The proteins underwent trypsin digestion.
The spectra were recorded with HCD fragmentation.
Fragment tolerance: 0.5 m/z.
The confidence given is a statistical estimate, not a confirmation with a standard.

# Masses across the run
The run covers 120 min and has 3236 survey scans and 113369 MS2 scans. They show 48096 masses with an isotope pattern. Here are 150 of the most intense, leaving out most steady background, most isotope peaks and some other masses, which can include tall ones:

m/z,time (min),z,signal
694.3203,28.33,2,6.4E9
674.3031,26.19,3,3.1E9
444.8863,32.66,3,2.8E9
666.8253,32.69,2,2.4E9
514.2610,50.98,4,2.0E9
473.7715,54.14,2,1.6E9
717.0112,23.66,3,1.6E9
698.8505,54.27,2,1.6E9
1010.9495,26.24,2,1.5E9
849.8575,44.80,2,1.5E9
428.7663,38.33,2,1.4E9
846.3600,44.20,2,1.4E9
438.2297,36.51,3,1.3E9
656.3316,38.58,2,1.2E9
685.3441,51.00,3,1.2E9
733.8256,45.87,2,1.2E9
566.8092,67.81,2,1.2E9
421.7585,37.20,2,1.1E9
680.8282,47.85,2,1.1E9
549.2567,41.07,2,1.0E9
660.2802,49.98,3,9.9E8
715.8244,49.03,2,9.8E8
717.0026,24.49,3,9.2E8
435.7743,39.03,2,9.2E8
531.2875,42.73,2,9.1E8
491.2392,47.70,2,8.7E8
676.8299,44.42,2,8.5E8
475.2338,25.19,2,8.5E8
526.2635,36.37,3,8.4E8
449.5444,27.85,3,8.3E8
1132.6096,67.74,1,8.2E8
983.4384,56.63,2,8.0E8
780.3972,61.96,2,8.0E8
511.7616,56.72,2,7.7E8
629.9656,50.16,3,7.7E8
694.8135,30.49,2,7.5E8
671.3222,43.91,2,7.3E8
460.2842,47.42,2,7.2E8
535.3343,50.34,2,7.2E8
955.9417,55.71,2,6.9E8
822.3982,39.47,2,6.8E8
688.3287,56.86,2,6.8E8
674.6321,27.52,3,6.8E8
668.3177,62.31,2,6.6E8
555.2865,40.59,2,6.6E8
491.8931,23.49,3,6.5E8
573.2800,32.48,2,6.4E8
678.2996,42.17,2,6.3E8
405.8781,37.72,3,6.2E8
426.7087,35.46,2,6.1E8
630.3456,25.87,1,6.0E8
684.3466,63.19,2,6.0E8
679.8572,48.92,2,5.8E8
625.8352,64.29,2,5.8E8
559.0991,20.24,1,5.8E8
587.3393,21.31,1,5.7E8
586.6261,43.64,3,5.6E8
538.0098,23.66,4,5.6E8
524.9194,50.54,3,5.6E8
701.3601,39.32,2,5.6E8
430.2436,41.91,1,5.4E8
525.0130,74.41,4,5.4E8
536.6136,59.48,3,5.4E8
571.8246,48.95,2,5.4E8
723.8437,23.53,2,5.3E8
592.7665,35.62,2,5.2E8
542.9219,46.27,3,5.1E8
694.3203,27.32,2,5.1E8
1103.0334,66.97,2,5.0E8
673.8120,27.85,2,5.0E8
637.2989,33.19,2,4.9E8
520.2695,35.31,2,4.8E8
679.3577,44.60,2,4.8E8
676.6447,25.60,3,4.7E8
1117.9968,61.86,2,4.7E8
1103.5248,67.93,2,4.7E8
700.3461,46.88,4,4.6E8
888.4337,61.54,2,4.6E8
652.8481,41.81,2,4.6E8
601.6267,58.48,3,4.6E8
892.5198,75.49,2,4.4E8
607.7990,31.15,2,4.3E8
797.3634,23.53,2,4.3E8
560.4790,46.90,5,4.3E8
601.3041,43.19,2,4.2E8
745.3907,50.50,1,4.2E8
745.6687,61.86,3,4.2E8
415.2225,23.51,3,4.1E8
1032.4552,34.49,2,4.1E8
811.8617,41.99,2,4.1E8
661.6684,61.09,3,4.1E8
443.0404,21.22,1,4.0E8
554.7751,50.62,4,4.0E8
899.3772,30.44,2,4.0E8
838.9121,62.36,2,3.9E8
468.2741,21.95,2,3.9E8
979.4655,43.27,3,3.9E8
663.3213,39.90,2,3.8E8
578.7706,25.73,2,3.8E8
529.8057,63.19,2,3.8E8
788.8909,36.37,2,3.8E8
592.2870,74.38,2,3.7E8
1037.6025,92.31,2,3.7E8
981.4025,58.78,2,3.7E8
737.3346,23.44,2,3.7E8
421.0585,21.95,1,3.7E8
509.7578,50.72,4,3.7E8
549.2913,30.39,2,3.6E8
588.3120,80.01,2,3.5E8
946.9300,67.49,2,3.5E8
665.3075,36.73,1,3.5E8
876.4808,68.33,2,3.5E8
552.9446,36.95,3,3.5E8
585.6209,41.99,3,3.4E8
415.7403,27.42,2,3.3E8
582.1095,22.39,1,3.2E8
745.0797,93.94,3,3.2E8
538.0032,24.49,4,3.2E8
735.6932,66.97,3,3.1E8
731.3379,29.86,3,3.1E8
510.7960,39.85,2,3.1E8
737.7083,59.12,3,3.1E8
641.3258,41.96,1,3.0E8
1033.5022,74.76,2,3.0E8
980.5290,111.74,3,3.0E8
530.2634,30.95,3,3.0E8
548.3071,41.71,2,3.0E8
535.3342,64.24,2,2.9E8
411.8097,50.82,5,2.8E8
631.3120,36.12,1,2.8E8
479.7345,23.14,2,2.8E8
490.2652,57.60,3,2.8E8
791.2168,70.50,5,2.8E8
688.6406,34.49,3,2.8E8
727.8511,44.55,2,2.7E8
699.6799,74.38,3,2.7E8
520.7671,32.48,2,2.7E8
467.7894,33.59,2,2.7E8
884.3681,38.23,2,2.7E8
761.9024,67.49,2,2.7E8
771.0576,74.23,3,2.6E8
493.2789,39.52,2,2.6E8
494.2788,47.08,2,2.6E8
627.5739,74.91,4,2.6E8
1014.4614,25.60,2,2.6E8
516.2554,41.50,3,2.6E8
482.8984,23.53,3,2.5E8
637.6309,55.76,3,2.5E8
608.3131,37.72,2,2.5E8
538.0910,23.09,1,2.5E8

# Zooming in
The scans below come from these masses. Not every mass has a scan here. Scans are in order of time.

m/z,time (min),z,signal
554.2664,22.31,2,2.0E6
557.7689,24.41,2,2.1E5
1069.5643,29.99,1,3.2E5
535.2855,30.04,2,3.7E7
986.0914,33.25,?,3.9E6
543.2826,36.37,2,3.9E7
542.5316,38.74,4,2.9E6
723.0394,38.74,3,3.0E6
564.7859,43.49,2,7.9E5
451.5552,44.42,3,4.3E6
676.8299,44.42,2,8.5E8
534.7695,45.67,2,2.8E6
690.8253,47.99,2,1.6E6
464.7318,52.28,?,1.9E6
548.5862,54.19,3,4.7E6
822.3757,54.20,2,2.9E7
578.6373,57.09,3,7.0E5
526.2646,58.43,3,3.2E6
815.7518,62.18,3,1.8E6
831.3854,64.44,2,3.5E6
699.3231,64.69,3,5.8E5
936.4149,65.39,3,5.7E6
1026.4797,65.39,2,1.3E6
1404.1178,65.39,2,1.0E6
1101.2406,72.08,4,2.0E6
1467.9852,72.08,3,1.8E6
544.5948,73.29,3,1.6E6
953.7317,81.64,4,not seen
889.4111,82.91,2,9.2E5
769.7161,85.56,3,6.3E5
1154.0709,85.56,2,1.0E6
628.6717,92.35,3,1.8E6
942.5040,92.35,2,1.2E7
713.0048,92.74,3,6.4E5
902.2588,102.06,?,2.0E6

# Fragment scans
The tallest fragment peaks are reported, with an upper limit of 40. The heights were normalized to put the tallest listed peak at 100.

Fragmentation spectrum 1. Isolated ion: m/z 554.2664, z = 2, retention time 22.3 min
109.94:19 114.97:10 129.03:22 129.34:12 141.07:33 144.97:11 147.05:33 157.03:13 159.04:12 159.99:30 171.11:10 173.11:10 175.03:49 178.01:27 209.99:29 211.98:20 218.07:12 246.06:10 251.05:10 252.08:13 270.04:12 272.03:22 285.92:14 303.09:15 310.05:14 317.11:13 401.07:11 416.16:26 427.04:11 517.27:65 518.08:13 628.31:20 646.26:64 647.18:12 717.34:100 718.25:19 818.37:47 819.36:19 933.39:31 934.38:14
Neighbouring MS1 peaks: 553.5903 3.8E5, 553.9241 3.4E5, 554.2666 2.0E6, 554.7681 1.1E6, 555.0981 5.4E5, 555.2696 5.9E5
Ranking:
  SSDTAETVAAR (very high)
Matched peaks: 147.05 a2, 157.03 b2-H2O or y1-H2O, 175.03 y1 or b2, 246.06 y2, 272.03 b3-H2O, 317.11 y3, 416.16 y4, 517.27 y5, 518.08 y5 13C, 628.31 y6-H2O, 646.26 y6, 647.18 y6 13C, 717.34 y7, 718.25 y7 13C, 818.37 y8, 819.36 y8 13C, 933.39 y9, 934.38 y9 13C

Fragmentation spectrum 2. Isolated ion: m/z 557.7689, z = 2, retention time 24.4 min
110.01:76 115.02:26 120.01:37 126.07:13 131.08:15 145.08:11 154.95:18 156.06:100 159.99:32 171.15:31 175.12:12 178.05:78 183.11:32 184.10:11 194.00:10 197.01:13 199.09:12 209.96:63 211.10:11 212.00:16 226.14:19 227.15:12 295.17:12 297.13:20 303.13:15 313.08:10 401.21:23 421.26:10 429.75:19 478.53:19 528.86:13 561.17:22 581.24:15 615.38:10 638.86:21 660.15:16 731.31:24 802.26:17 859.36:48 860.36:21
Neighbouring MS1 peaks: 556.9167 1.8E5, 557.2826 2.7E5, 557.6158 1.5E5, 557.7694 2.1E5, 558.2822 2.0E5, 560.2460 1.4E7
Ranking:
  SAPGAAVC(cam)PER (very high)
Matched peaks: 131.08 a2, 175.12 y1, 295.17 b4-H2O, 313.08 b4, 401.21 y3, 561.17 y4, 660.15 y5, 731.31 y6, 802.26 y7, 859.36 y8, 860.36 y8 13C

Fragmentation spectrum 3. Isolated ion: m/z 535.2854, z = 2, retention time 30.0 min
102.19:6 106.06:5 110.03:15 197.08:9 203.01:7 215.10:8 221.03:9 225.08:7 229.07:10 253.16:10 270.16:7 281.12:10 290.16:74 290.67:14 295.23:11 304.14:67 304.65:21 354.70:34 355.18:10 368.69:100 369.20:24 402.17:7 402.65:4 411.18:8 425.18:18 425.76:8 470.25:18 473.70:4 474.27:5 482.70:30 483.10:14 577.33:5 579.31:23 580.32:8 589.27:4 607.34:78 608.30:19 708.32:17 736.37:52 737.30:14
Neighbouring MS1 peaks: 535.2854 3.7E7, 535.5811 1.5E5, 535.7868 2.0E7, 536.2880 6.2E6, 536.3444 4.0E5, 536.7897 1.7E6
Ranking:
  IRISHELDS (very high)
Matched peaks: 106.06 y1, 110.03 Imm-H, 203.01 y2-H2O, 221.03 y2, 253.16 b2-NH3, 270.16 b2, 304.14 b5 2+, 355.18 a3, 368.69 b6 2+, 425.18 b7 2+, 470.25 b4, 482.70 b8 2+, 579.31 a5, 589.27 b5-H2O, 607.34 b5, 608.30 b5 13C, 736.37 b6, 737.30 b6 13C

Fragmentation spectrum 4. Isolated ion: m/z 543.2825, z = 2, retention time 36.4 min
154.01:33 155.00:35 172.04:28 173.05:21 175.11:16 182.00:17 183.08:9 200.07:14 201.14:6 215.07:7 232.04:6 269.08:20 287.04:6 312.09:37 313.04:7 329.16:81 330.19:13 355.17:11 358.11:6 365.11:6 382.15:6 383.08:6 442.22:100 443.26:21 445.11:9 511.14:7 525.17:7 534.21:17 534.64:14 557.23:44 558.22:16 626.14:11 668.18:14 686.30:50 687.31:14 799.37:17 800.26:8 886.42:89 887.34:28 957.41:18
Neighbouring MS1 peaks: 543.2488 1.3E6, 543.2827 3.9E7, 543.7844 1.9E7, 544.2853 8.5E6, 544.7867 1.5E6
Ranking:
  QASLEDIPGR (very high)
Matched peaks: 172.04 a2, 175.11 y1, 182.00 b2-H2O, 200.07 b2, 215.07 y2-NH3, 232.04 y2, 269.08 b3-H2O, 287.04 b3, 312.09 y3-NH3, 329.16 y3, 382.15 b4-H2O, 442.22 y4, 443.26 y4 13C, 511.14 b5-H2O, 534.21 p-H2O 2+, 557.23 y5, 558.22 y5 13C, 626.14 b6-H2O, 686.30 y6, 687.31 y6 13C, 799.37 y7, 800.26 y7 13C, 886.42 y8, 887.34 y8 13C, 957.41 y9

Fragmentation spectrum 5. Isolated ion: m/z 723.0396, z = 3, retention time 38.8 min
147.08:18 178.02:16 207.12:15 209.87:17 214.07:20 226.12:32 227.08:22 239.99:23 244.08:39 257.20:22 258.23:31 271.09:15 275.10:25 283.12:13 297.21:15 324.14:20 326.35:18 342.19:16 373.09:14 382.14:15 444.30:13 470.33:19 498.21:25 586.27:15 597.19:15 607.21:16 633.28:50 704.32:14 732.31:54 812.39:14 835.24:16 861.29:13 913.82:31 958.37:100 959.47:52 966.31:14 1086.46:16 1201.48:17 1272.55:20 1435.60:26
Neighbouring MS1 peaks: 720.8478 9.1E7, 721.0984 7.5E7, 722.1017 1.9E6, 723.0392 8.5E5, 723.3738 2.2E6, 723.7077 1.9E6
Ranking:
  KNVGVSFYADKPEVTQEQK (very high)
Matched peaks: 147.08 y1, 226.12 b2-NH3, 275.10 y2, 324.14 b3-H2O, 342.19 b3, 382.14 b4-NH3, 498.21 b5, 633.28 y5, 704.32 a7, 732.31 y6 or b7, 835.24 y14 2+, 861.29 y7, 913.82 y16 2+, 958.37 y8, 959.47 y8 13C, 966.31 b9, 1086.46 y9, 1201.48 y10, 1272.55 y11, 1435.60 y12 or b13

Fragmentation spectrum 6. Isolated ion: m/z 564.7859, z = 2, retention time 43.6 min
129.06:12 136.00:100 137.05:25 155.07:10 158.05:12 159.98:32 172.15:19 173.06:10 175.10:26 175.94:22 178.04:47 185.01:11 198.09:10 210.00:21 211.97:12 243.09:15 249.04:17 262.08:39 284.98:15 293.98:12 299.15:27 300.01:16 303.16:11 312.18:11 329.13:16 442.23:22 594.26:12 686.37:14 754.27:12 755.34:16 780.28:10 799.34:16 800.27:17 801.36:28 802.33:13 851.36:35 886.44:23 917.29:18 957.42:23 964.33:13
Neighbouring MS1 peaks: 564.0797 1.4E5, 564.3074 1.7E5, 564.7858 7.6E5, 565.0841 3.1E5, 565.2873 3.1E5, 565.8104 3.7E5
Relative to scan 4, this peptide measures about 43.01 Da heavier. Shared peaks include scan 4's y1, y3, y4, y6, y7, y8 and y9. Shifted by that mass: scan 4's b2 to 243.09.
Ranking:
  (carb)-QASLEDIPGR (high)
Matched peaks: 158.05 y1-NH3, 172.15 b1, 175.10 y1, 243.09 b2, 312.18 y3-NH3 or b3-H2O, 329.13 y3, 442.23 y4, 686.37 y6, 799.34 y7, 800.27 b7, 886.44 y8, 957.42 y9

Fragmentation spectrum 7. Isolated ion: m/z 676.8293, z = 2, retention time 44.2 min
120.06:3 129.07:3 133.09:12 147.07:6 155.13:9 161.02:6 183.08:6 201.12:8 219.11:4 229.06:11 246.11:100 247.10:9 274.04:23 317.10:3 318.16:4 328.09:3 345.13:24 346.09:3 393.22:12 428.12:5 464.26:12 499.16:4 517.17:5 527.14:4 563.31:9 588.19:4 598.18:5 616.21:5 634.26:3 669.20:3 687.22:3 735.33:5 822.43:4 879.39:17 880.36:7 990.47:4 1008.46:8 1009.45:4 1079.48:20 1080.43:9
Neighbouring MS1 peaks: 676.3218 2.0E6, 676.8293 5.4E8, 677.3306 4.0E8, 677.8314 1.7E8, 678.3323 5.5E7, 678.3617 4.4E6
Ranking:
  C(cam)LAEGSGDVAFVK (very high)
Matched peaks: 120.06 Imm-F, 129.07 y1-H2O, 133.09 a1, 147.07 y1, 229.06 y2-NH3, 246.11 y2 or a2, 274.04 b2, 317.10 a3, 328.09 b3-NH3, 345.13 b3, 393.22 y3, 464.26 y4, 563.31 y5, 735.33 y7, 822.43 y8, 879.39 y9, 880.36 y9 13C, 990.47 y10-H2O, 1008.46 y10, 1009.45 y10 13C, 1079.48 y11, 1080.43 y11 13C

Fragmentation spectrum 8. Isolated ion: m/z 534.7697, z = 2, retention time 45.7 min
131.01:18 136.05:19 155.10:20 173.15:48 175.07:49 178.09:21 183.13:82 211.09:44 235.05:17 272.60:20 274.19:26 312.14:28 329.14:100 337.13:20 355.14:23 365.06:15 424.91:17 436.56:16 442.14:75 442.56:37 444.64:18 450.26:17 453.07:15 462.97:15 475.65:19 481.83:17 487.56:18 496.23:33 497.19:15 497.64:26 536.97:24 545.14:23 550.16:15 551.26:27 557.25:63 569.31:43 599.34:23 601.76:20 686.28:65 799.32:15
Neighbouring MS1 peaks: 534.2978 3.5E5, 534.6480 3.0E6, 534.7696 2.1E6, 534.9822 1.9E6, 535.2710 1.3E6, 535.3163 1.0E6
Compared with scan 4, this peptide measures about 17.03 Da lighter. Shared peaks include scan 4's y1, y3, y4, y5, y6 and y7. Shifted by that mass: that scan's b2 to 183.13.
Ranking:
  (pyro)-QASLEDIPGR (very high)
Matched peaks: 155.10 a2, 175.07 y1, 183.13 b2, 312.14 y3-NH3, 329.14 y3, 355.14 a4, 365.06 b4-H2O, 442.14 y4, 557.25 y5, 686.28 y6, 799.32 y7

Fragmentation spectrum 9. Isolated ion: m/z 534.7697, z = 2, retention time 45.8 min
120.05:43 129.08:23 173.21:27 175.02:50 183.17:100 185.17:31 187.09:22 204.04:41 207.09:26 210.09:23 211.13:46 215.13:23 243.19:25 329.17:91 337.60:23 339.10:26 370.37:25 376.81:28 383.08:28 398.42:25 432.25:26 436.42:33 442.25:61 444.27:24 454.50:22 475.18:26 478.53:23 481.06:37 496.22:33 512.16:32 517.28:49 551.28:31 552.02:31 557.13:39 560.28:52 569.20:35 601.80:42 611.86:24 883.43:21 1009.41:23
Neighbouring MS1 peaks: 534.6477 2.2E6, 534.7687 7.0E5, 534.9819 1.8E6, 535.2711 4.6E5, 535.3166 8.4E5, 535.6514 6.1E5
Same precursor as scan 8 and at about the same time. The peaks in common include that scan's b2, y1, y3, y4 and y5.
Ranking:
  (pyro)-QASLEDIPGR (very high)
Matched peaks: 175.02 y1, 183.17 b2, 215.13 y2-NH3, 329.17 y3, 383.08 b4, 442.25 y4, 512.16 b5, 557.13 y5

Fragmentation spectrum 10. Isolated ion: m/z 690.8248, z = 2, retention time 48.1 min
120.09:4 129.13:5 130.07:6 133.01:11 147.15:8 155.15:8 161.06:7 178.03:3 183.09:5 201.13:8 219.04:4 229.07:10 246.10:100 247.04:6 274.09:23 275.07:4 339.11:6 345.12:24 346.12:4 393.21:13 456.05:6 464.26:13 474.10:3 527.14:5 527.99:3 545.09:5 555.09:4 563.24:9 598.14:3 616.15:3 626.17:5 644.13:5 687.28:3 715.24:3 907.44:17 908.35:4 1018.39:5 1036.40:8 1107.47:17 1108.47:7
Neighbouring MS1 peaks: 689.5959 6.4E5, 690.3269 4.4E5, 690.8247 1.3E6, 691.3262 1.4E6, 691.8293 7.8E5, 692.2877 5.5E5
Relative to scan 7, the neutral mass is about 27.99 Da heavier. Shared peaks include that scan's b2, b3, y1, y3, y4 and y5. Moved by the same mass: scan 7's y9 to 907.44, y10 to 1036.40, y11 to 1107.47.
Ranking:
  C(cam)LAEGS(fo)GDVAFVK (high)
Matched peaks: 120.09 Imm-F, 129.13 y1-H2O, 130.07 y1-NH3, 133.01 a1, 147.15 y1, 229.07 y2-NH3, 246.10 a2 or y2, 274.09 b2, 345.12 b3, 393.21 y3, 456.05 b4-H2O, 464.26 y4, 474.10 b4, 563.24 y5, 907.44 y9, 908.35 y9 13C, 1018.39 y10-H2O, 1036.40 y10, 1107.47 y11, 1108.47 y11 13C

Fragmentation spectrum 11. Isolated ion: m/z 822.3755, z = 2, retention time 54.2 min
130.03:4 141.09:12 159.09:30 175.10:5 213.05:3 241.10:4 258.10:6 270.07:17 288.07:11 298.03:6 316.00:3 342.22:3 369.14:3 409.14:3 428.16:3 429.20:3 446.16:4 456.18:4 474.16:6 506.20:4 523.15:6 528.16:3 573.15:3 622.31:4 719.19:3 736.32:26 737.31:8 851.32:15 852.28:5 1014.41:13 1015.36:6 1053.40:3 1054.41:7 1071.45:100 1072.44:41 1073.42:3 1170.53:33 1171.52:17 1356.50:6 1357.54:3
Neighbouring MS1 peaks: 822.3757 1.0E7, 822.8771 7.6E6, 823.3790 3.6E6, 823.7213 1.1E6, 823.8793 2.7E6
Ranking:
  GTEWVGYDNVNSFR (very high)
Matched peaks: 141.09 b2-H2O, 175.10 y1, 270.07 b3-H2O, 288.07 b3, 409.14 y3, 446.16 a4, 456.18 b4-H2O, 474.16 b4, 506.20 y4-NH3, 523.15 y4, 573.15 b5, 622.31 y5, 736.32 y6, 737.31 y6 13C, 851.32 y7, 852.28 y7 13C, 1014.41 y8, 1015.36 y8 13C, 1053.40 y9-H2O, 1054.41 y9-NH3, 1071.45 y9, 1072.44 y9 13C, 1170.53 y10, 1171.52 y10 13C, 1356.50 y11, 1357.54 y11 13C

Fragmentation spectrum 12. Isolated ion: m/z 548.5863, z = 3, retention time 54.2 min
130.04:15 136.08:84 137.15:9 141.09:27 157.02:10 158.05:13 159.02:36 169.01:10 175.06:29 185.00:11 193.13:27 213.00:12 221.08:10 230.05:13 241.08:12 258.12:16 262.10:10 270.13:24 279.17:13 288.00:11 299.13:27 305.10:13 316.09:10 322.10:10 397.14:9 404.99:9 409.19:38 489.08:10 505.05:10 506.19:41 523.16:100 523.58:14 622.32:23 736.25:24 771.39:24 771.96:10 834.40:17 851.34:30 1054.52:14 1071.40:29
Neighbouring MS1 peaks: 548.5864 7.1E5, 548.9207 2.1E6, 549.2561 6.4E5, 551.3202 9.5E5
Same neutral mass as scan 11, in a different charge state and at about the same time. The peaks in common include scan 11's b3, y1, y3, y4, y5, y6, y7 and y9.
Ranking:
  GTEWVGYDNVNSFR (very high)
Matched peaks: 136.08 Imm-Y, 141.09 b2-H2O, 157.02 y1-H2O, 158.05 y1-NH3, 175.06 y1, 262.10 y4 2+, 270.13 b3-H2O, 288.00 b3, 305.10 y2-NH3, 322.10 y2, 397.14 b7 2+, 409.19 y3, 506.19 y4-NH3, 523.16 y4, 622.32 y5, 736.25 y6, 851.34 y7, 1071.40 y9

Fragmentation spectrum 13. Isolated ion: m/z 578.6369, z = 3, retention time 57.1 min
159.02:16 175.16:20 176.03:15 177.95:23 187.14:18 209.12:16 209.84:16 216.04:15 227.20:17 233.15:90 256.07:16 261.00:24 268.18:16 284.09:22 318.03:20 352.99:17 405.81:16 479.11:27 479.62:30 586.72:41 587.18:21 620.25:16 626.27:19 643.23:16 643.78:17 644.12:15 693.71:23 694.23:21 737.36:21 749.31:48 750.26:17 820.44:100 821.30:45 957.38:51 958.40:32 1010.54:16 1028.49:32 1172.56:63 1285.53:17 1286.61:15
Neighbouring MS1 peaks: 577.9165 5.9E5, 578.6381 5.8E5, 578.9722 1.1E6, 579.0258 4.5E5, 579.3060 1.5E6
Ranking:
  LFSTLGSAHAEQLGFR (very high)
Matched peaks: 175.16 y1, 233.15 a2, 261.00 b2, 479.62 y8 2+, 586.72 y11 2+, 620.25 y5, 643.78 y12 2+, 693.71 y13 2+, 737.36 y14 2+, 749.31 y6, 750.26 y6 13C, 820.44 y7, 821.30 y7 13C, 957.38 y8, 958.40 y8 13C, 1028.49 y9, 1172.56 y11, 1285.53 y12, 1286.61 y12 13C

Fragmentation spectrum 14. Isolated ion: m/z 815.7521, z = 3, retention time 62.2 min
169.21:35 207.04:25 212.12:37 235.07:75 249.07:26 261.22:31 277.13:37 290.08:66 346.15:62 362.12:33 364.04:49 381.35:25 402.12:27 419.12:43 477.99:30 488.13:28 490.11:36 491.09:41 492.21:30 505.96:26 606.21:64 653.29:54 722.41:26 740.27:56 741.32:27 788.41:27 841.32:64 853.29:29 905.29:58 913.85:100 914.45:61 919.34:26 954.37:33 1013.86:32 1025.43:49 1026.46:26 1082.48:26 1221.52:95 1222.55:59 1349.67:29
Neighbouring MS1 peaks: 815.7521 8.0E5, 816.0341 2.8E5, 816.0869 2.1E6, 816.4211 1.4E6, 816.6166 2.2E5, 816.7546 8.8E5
Ranking:
  (carb)-VFESLPHENKPVALTSYQTNK (high)
Matched peaks: 261.22 y2, 290.08 b2, 362.12 y3, 402.12 b3-NH3, 419.12 b3, 488.13 b4-H2O, 490.11 y4, 505.96 b4, 653.29 y5, 740.27 y6, 741.32 y6 13C, 788.41 y14-NH3 2+ or y14-H2O 2+, 841.32 y7, 853.29 b7, 913.85 y16 2+, 954.37 y8, 1013.86 y18 2+, 1025.43 y9, 1026.46 y9 13C, 1221.52 y11, 1222.55 y11 13C, 1349.67 y12

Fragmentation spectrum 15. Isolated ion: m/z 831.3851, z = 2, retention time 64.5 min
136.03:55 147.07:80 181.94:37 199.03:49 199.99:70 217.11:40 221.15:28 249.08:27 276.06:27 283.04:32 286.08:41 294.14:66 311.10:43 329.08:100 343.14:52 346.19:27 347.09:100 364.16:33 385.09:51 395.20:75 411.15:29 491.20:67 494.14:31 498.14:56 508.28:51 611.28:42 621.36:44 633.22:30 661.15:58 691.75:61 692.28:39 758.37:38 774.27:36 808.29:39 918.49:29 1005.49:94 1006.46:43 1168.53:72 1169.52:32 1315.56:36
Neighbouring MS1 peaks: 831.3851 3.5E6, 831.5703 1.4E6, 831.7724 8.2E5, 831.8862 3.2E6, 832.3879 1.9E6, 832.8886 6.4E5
Ranking:
  (carb)-SSEFYSC(cam)HLITFK (high)
Matched peaks: 136.03 Imm-Y, 147.07 y1, 199.99 b2-H2O, 276.06 y2-H2O, 294.14 y2, 329.08 b3-H2O, 347.09 b3, 395.20 y3, 494.14 b4, 508.28 y4, 621.36 y5, 758.37 y6, 918.49 y7, 1005.49 y8, 1006.46 y8 13C, 1168.53 y9, 1169.52 y9 13C, 1315.56 y10

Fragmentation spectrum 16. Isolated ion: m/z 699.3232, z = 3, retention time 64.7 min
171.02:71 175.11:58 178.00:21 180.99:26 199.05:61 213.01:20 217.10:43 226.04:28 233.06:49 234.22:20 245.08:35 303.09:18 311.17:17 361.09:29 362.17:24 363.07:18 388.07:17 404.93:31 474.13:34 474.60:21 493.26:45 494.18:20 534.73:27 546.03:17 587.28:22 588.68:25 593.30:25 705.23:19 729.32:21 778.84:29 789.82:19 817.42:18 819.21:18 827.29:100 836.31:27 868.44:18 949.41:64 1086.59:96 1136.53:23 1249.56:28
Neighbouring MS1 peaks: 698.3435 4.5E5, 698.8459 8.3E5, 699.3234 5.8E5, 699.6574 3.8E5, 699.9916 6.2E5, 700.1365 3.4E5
Ranking:
  EDPTPFC(cam)YHNTFLLADR (very high)
Matched peaks: 175.11 y1, 180.99 y3 2+, 217.10 a2, 245.08 b2, 361.09 y3, 474.13 y4, 534.73 y9-H2O 2+, 587.28 y5, 705.23 y11 2+, 778.84 y12 2+, 817.42 y7-H2O, 827.29 y13 2+, 868.44 b14 2+, 949.41 y8, 1086.59 y9, 1249.56 y10

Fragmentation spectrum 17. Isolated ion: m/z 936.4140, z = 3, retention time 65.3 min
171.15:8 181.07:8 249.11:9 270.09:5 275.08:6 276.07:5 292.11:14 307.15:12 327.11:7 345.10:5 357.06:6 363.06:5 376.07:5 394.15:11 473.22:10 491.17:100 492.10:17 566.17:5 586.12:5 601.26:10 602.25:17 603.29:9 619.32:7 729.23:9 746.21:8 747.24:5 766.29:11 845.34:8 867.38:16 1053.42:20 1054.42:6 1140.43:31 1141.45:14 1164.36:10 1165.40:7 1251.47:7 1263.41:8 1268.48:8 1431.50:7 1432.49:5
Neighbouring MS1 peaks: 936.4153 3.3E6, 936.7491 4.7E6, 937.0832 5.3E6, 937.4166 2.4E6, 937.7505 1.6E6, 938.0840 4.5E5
Ranking:
  AVEGDNC(cam)VFDGVIYQSGETFQPSC(cam)K (very high)
Matched peaks: 171.15 b2, 307.15 y2, 357.06 b4, 376.07 y3-H2O, 394.15 y3, 473.22 y4-H2O, 491.17 y4, 492.10 y4 13C, 586.12 b6, 601.26 y5-H2O, 602.25 y5-NH3, 603.29 y5-NH3 13C, 619.32 y5, 729.23 b7-NH3, 746.21 b7, 747.24 b7 13C, 766.29 y6, 845.34 b8, 867.38 y7, 1053.42 y9, 1054.42 y9 13C, 1140.43 y10, 1141.45 y10 13C, 1164.36 b11, 1165.40 b11 13C, 1263.41 b12, 1268.48 y11, 1431.50 y12, 1432.49 y12 13C

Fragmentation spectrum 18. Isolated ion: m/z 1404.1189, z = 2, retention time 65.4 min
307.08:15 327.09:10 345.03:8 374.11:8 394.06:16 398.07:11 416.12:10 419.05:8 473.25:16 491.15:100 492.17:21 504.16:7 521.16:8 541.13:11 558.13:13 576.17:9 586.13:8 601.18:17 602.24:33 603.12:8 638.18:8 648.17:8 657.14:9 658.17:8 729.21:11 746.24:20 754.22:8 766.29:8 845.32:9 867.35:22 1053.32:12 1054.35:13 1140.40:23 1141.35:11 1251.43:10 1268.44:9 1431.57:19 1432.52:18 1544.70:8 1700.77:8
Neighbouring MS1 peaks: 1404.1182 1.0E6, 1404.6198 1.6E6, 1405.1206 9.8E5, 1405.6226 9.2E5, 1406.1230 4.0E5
Same neutral mass as scan 17, in a different charge state and at about the same time. Shared peaks include scan 17's y3, y4, y6, y7, y9, y10, y11 and y12.
Ranking:
  AVEGDNC(cam)VFDGVIYQSGETFQPSC(cam)K (very high)
Matched peaks: 307.08 y2, 394.06 y3, 473.25 y4-H2O, 491.15 y4, 492.17 y4 13C, 558.13 a6, 586.13 b6, 601.18 y5-H2O, 602.24 y5-NH3, 603.12 y5-NH3 13C, 729.21 b7-NH3, 746.24 b7, 766.29 y6, 845.32 b8, 867.35 y7, 1053.32 y9, 1140.40 y10, 1141.35 y10 13C, 1251.43 y11-NH3, 1268.44 y11, 1431.57 y12, 1432.52 y12 13C, 1544.70 y13, 1700.77 y15

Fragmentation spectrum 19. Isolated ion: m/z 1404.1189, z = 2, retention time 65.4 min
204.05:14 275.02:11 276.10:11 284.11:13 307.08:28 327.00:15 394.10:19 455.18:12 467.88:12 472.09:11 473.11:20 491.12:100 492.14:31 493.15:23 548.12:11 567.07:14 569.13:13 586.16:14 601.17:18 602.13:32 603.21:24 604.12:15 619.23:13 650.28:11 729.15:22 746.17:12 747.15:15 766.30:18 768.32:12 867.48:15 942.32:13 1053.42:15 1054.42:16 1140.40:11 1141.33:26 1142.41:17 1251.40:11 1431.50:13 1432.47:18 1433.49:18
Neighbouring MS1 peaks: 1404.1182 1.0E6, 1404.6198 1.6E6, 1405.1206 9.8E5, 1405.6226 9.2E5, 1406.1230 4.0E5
The same precursor as scan 18 and at about the same time. Recurring here: scan 18's y2, y3, y4, y6, y7, y9, y10 and y12.
Ranking:
  AVEGDNC(cam)VFDGVIYQSGETFQPSC(cam)K (very high)
Matched peaks: 307.08 y2, 394.10 y3, 472.09 b5, 473.11 y4-H2O, 491.12 y4, 492.14 y4 13C, 569.13 b6-NH3, 586.16 b6, 601.17 y5-H2O, 602.13 y5-NH3, 619.23 y5, 729.15 b7-NH3, 746.17 b7, 766.30 y6, 867.48 y7, 1053.42 y9, 1140.40 y10, 1251.40 y11-NH3, 1431.50 y12

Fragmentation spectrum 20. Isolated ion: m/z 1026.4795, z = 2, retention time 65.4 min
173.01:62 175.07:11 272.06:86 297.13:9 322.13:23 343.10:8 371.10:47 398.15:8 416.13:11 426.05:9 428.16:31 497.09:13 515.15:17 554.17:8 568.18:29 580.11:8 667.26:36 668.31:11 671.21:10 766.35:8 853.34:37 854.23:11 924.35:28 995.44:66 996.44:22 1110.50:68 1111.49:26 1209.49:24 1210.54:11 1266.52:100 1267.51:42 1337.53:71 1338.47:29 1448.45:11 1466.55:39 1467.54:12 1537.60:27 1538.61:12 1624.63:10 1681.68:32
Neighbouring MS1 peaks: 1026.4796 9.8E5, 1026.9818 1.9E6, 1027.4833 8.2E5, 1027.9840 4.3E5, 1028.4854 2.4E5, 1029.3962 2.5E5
Ranking:
  (carb)-EVVGSAEAGVDAASVSEEFR (high)
Matched peaks: 173.01 b1, 175.07 y1, 272.06 b2, 322.13 y2, 343.10 a3, 371.10 b3, 428.16 b4, 497.09 b5-H2O, 515.15 b5, 568.18 b6-H2O, 580.11 y4, 667.26 y5, 668.31 y5 13C, 766.35 y6, 853.34 y7, 854.23 y7 13C, 924.35 y8, 995.44 y9, 996.44 y9 13C, 1110.50 y10, 1111.49 y10 13C, 1209.49 y11, 1210.54 y11 13C, 1266.52 y12, 1267.51 y12 13C, 1337.53 y13, 1338.47 y13 13C, 1466.55 y14, 1467.54 y14 13C, 1537.60 y15, 1538.61 y15 13C, 1624.63 y16, 1681.68 y17

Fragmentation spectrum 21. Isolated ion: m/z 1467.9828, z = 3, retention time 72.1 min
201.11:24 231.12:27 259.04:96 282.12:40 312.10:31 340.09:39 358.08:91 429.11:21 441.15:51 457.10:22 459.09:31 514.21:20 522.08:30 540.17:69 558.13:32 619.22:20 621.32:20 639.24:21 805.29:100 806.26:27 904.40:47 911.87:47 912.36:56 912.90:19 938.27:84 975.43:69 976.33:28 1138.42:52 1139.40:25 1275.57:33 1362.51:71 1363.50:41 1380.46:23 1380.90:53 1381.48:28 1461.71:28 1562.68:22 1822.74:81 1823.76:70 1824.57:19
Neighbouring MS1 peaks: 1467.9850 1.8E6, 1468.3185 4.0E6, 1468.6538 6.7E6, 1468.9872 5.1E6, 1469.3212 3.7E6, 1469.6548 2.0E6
Ranking:
  EEVVTVGNSVDQGLSQPTDDSC(cam)FDPYTVSHYAVGEEWER (high)
Matched peaks: 231.12 a2, 259.04 b2, 340.09 b3-H2O, 358.08 b3, 429.11 a4, 457.10 b4, 540.17 b5-H2O, 558.13 b5, 619.22 y4, 639.24 b6-H2O, 805.29 y6, 806.26 y6 13C, 904.40 y7, 911.87 y15 2+, 975.43 y8, 976.33 y8 13C, 1138.42 y9, 1139.40 y9 13C, 1275.57 y10, 1362.51 y11, 1363.50 y11 13C, 1380.90 y23 2+, 1461.71 y12, 1562.68 y13, 1822.74 y15, 1823.76 y15 13C

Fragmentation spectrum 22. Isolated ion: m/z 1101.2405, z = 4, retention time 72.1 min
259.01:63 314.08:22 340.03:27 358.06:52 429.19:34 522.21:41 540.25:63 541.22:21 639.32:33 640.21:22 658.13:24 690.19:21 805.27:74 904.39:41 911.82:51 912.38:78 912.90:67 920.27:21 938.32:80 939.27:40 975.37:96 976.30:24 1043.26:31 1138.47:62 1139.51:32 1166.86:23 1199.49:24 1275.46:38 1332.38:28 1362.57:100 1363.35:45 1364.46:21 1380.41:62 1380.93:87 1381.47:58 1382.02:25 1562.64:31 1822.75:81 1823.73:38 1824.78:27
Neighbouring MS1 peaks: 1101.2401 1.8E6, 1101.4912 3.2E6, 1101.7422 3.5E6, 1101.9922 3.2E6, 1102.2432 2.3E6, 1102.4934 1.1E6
Same neutral mass as scan 21, at another charge and at about the same time. Recurring here: that scan's y8, y9, y10, y11, y13, y15, y15 2+ and y23 2+.
Ranking:
  EEVVTVGNSVDQGLSQPTDDSC(cam)FDPYTVSHYAVGEEWER (high)
Matched peaks: 259.01 b2, 340.03 b3-H2O, 358.06 b3, 429.19 a4, 805.27 y6, 904.39 y7, 911.82 y15 2+, 975.37 y8, 976.30 y8 13C, 1138.47 y9, 1139.51 y9 13C, 1166.86 y19 2+, 1275.46 y10, 1332.38 y22 2+, 1362.57 y11, 1380.93 y23 2+, 1562.64 y13, 1822.75 y15, 1823.73 y15 13C

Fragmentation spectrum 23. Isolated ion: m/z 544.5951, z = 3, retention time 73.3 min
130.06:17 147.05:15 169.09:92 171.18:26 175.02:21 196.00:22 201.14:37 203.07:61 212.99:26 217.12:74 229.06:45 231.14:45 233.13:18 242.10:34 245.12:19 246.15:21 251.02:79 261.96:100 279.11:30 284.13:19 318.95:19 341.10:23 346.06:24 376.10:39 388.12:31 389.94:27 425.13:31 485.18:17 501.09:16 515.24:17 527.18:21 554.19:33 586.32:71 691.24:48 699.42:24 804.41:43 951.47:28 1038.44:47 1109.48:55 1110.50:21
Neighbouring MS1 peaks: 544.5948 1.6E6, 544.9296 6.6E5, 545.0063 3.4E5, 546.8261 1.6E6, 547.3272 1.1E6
Ranking:
  IMFMASFLHEYSR (very high)
Matched peaks: 175.02 y1, 212.99 y3 2+, 217.12 a2, 245.12 b2, 261.96 y2, 341.10 b6 2+, 346.06 y5 2+, 425.13 y3, 554.19 y4, 691.24 y5, 804.41 y6, 951.47 y7, 1038.44 y8, 1109.48 y9, 1110.50 y9 13C

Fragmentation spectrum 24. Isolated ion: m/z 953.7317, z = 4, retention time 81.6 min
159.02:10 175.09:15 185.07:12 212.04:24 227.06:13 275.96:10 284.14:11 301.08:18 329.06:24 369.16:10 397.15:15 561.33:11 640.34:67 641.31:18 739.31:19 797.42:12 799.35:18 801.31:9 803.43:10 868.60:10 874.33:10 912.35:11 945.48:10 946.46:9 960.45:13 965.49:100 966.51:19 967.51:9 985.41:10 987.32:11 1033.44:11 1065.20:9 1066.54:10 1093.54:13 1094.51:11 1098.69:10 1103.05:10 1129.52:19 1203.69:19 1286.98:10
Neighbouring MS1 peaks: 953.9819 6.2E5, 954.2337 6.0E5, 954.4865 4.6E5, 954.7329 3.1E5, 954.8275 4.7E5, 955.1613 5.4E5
Ranking:
  ASAVLPGVSESEILSNEVFQEAGEM(ox)KQPEVPSPLAR (high)
Matched peaks: 159.02 b2, 175.09 y1, 212.04 b3-H2O, 329.06 b4, 640.34 y6, 641.31 y6 13C, 739.31 y7, 965.49 y9, 966.51 y9 13C, 1065.20 y19 2+, 1093.54 y10, 1094.51 y10 13C, 1129.52 y20 2+ or b22 2+, 1203.69 y11-H2O, 1286.98 y23 2+ or b25-H2O 2+

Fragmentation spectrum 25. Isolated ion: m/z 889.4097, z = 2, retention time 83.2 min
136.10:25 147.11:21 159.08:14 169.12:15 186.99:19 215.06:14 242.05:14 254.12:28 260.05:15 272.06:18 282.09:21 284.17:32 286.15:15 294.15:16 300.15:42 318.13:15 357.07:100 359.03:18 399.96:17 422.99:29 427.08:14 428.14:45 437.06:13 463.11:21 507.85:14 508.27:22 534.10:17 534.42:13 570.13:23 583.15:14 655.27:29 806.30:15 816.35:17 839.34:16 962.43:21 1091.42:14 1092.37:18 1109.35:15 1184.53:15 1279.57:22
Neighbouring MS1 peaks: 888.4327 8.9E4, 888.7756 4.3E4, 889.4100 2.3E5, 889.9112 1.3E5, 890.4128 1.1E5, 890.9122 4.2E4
Ranking:
  (ac)-GSIGAASTEFC(cam)FDVFK (very high)
Matched peaks: 147.11 y1, 159.08 a2, 169.12 b2-H2O, 186.99 b2, 272.06 a3, 282.09 b3-H2O, 294.15 y2, 300.15 b3, 357.07 b4, 428.14 b5, 508.27 y4, 655.27 y5, 816.35 b9, 962.43 y7, 1091.42 y8, 1279.57 y10

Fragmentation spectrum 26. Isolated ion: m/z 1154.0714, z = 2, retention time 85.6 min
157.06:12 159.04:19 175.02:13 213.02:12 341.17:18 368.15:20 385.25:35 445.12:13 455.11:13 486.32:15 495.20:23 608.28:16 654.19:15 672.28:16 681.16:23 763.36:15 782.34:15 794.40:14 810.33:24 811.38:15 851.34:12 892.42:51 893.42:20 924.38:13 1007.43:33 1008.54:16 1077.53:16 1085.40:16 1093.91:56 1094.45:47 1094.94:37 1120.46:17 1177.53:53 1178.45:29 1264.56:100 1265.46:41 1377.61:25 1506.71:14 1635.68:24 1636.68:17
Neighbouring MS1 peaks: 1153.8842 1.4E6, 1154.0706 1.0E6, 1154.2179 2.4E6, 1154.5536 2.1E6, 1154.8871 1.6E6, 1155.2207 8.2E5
Ranking:
  ETDVQVLLATC(cam)PEGWIGFGSK (high)
Matched peaks: 159.04 Imm-W, 213.02 b2-H2O, 445.12 b4, 495.20 y5, 608.28 y6, 654.19 b6-H2O, 672.28 b6, 794.40 y7, 851.34 y8, 1077.53 y10, 1635.68 y15, 1636.68 y15 13C

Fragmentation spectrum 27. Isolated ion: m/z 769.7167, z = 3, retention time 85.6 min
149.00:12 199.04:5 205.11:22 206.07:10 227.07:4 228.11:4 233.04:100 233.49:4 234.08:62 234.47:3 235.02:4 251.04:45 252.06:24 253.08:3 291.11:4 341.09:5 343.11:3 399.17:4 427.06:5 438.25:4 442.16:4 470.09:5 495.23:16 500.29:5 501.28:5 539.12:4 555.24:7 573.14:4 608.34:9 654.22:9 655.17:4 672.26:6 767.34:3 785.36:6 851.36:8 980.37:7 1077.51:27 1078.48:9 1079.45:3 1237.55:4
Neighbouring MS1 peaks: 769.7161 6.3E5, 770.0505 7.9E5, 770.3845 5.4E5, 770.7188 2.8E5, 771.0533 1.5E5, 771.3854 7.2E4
Same neutral mass as scan 26, at another charge and at about the same time. The peaks in common include that scan's b6, y5, y6, y8 and y10.
Ranking:
  ETDVQVLLATC(cam)PEGWIGFGSK (very high)
Matched peaks: 234.08 y2, 291.11 y3, 427.06 b4-H2O, 438.25 y4, 495.23 y5, 539.12 y10 2+, 555.24 b5-H2O, 573.14 b5, 608.34 y6, 654.22 b6-H2O, 655.17 b6-H2O 13C, 672.26 b6, 767.34 b7-H2O, 785.36 b7, 851.36 y8, 980.37 y9, 1077.51 y10, 1078.48 y10 13C, 1237.55 y11

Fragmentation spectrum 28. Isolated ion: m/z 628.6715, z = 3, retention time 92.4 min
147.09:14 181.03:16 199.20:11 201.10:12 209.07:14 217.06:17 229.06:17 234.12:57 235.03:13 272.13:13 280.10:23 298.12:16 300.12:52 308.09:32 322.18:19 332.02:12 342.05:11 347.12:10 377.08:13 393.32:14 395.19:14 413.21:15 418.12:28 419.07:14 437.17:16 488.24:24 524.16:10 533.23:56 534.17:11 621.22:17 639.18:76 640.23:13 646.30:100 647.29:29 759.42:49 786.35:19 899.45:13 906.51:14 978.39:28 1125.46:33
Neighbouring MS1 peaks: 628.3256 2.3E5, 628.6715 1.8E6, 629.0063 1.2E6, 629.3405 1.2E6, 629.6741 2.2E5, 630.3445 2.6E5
Ranking:
  EPLPPLSEDFLLDALSK (very high)
Matched peaks: 147.09 y1, 209.07 b2-H2O, 217.06 y2-NH3, 234.12 y2, 322.18 b3-H2O, 347.12 y3, 418.12 y4, 437.17 b4, 533.23 y5, 646.30 y6, 759.42 y7, 906.51 y8, 978.39 b9, 1125.46 b10

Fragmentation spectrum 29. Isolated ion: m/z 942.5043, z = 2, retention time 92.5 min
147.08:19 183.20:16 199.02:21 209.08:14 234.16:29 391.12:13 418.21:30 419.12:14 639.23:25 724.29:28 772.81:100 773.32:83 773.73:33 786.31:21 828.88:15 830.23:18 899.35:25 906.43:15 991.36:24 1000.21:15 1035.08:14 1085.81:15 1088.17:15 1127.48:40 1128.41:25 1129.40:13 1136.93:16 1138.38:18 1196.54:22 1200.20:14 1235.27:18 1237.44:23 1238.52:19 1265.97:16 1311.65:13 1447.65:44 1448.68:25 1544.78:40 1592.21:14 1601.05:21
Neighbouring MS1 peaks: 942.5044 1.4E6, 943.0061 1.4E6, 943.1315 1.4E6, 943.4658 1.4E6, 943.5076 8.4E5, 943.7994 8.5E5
Same neutral mass as scan 28, in a different charge state and at about the same time. Shared peaks include scan 28's y1, y2, y4 and y8.
Ranking:
  EPLPPLSEDFLLDALSK (very high)
Matched peaks: 147.08 y1, 199.02 a2, 209.08 b2-H2O, 234.16 y2, 418.21 y4, 724.29 y13 2+, 772.81 y14 2+, 906.43 y8, 1237.44 y11, 1447.65 y13, 1544.78 y14

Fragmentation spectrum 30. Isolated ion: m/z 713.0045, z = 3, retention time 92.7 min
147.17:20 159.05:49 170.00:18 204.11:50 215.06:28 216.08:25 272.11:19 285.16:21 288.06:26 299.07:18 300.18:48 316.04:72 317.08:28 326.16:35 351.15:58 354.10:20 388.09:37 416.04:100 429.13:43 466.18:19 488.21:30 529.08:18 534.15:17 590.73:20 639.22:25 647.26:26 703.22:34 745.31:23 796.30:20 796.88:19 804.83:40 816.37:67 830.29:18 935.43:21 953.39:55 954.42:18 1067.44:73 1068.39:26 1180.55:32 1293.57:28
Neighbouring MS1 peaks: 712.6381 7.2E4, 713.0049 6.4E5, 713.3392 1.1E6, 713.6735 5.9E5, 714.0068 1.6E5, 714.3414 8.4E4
Ranking:
  PSSC(cam)PATC(cam)PPKPPTC(cam)APGVR (low)
Matched peaks: 272.11 b3, 351.15 b7 2+, 429.13 y8 2+, 529.08 b5, 590.73 y11 2+, 639.22 y12 2+, 804.83 y15 2+

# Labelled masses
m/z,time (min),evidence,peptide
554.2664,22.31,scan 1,SSDTAETVAAR
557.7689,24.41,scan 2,SAPGAAVC(cam)PER
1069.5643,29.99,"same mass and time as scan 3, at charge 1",IRISHELDS
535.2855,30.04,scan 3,IRISHELDS
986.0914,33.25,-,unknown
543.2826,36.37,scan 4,QASLEDIPGR
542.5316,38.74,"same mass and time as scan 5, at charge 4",KNVGVSFYADKPEVTQEQK
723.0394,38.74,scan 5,KNVGVSFYADKPEVTQEQK
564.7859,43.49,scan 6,(carb)-QASLEDIPGR
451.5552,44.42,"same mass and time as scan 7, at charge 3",C(cam)LAEGSGDVAFVK
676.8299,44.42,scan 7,C(cam)LAEGSGDVAFVK
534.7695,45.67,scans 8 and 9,(pyro)-QASLEDIPGR
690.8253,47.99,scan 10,C(cam)LAEGS(fo)GDVAFVK
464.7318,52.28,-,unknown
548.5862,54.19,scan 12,GTEWVGYDNVNSFR
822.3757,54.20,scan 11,GTEWVGYDNVNSFR
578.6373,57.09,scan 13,LFSTLGSAHAEQLGFR
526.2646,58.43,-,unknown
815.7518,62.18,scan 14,(carb)-VFESLPHENKPVALTSYQTNK
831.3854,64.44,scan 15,(carb)-SSEFYSC(cam)HLITFK
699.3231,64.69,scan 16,EDPTPFC(cam)YHNTFLLADR
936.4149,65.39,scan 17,AVEGDNC(cam)VFDGVIYQSGETFQPSC(cam)K
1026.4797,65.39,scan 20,(carb)-EVVGSAEAGVDAASVSEEFR
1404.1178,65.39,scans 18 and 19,AVEGDNC(cam)VFDGVIYQSGETFQPSC(cam)K
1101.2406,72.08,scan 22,EEVVTVGNSVDQGLSQPTDDSC(cam)FDPYTVSHYAVGEEWER
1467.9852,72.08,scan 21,EEVVTVGNSVDQGLSQPTDDSC(cam)FDPYTVSHYAVGEEWER
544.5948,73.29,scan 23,IMFMASFLHEYSR
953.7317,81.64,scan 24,ASAVLPGVSESEILSNEVFQEAGEM(ox)KQPEVPSPLAR
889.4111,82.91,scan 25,(ac)-GSIGAASTEFC(cam)FDVFK
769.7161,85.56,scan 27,ETDVQVLLATC(cam)PEGWIGFGSK
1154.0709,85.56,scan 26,ETDVQVLLATC(cam)PEGWIGFGSK
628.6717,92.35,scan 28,EPLPPLSEDFLLDALSK
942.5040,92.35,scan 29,EPLPPLSEDFLLDALSK
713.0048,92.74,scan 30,PSSC(cam)PATC(cam)PPKPPTC(cam)APGVR (uncertain)
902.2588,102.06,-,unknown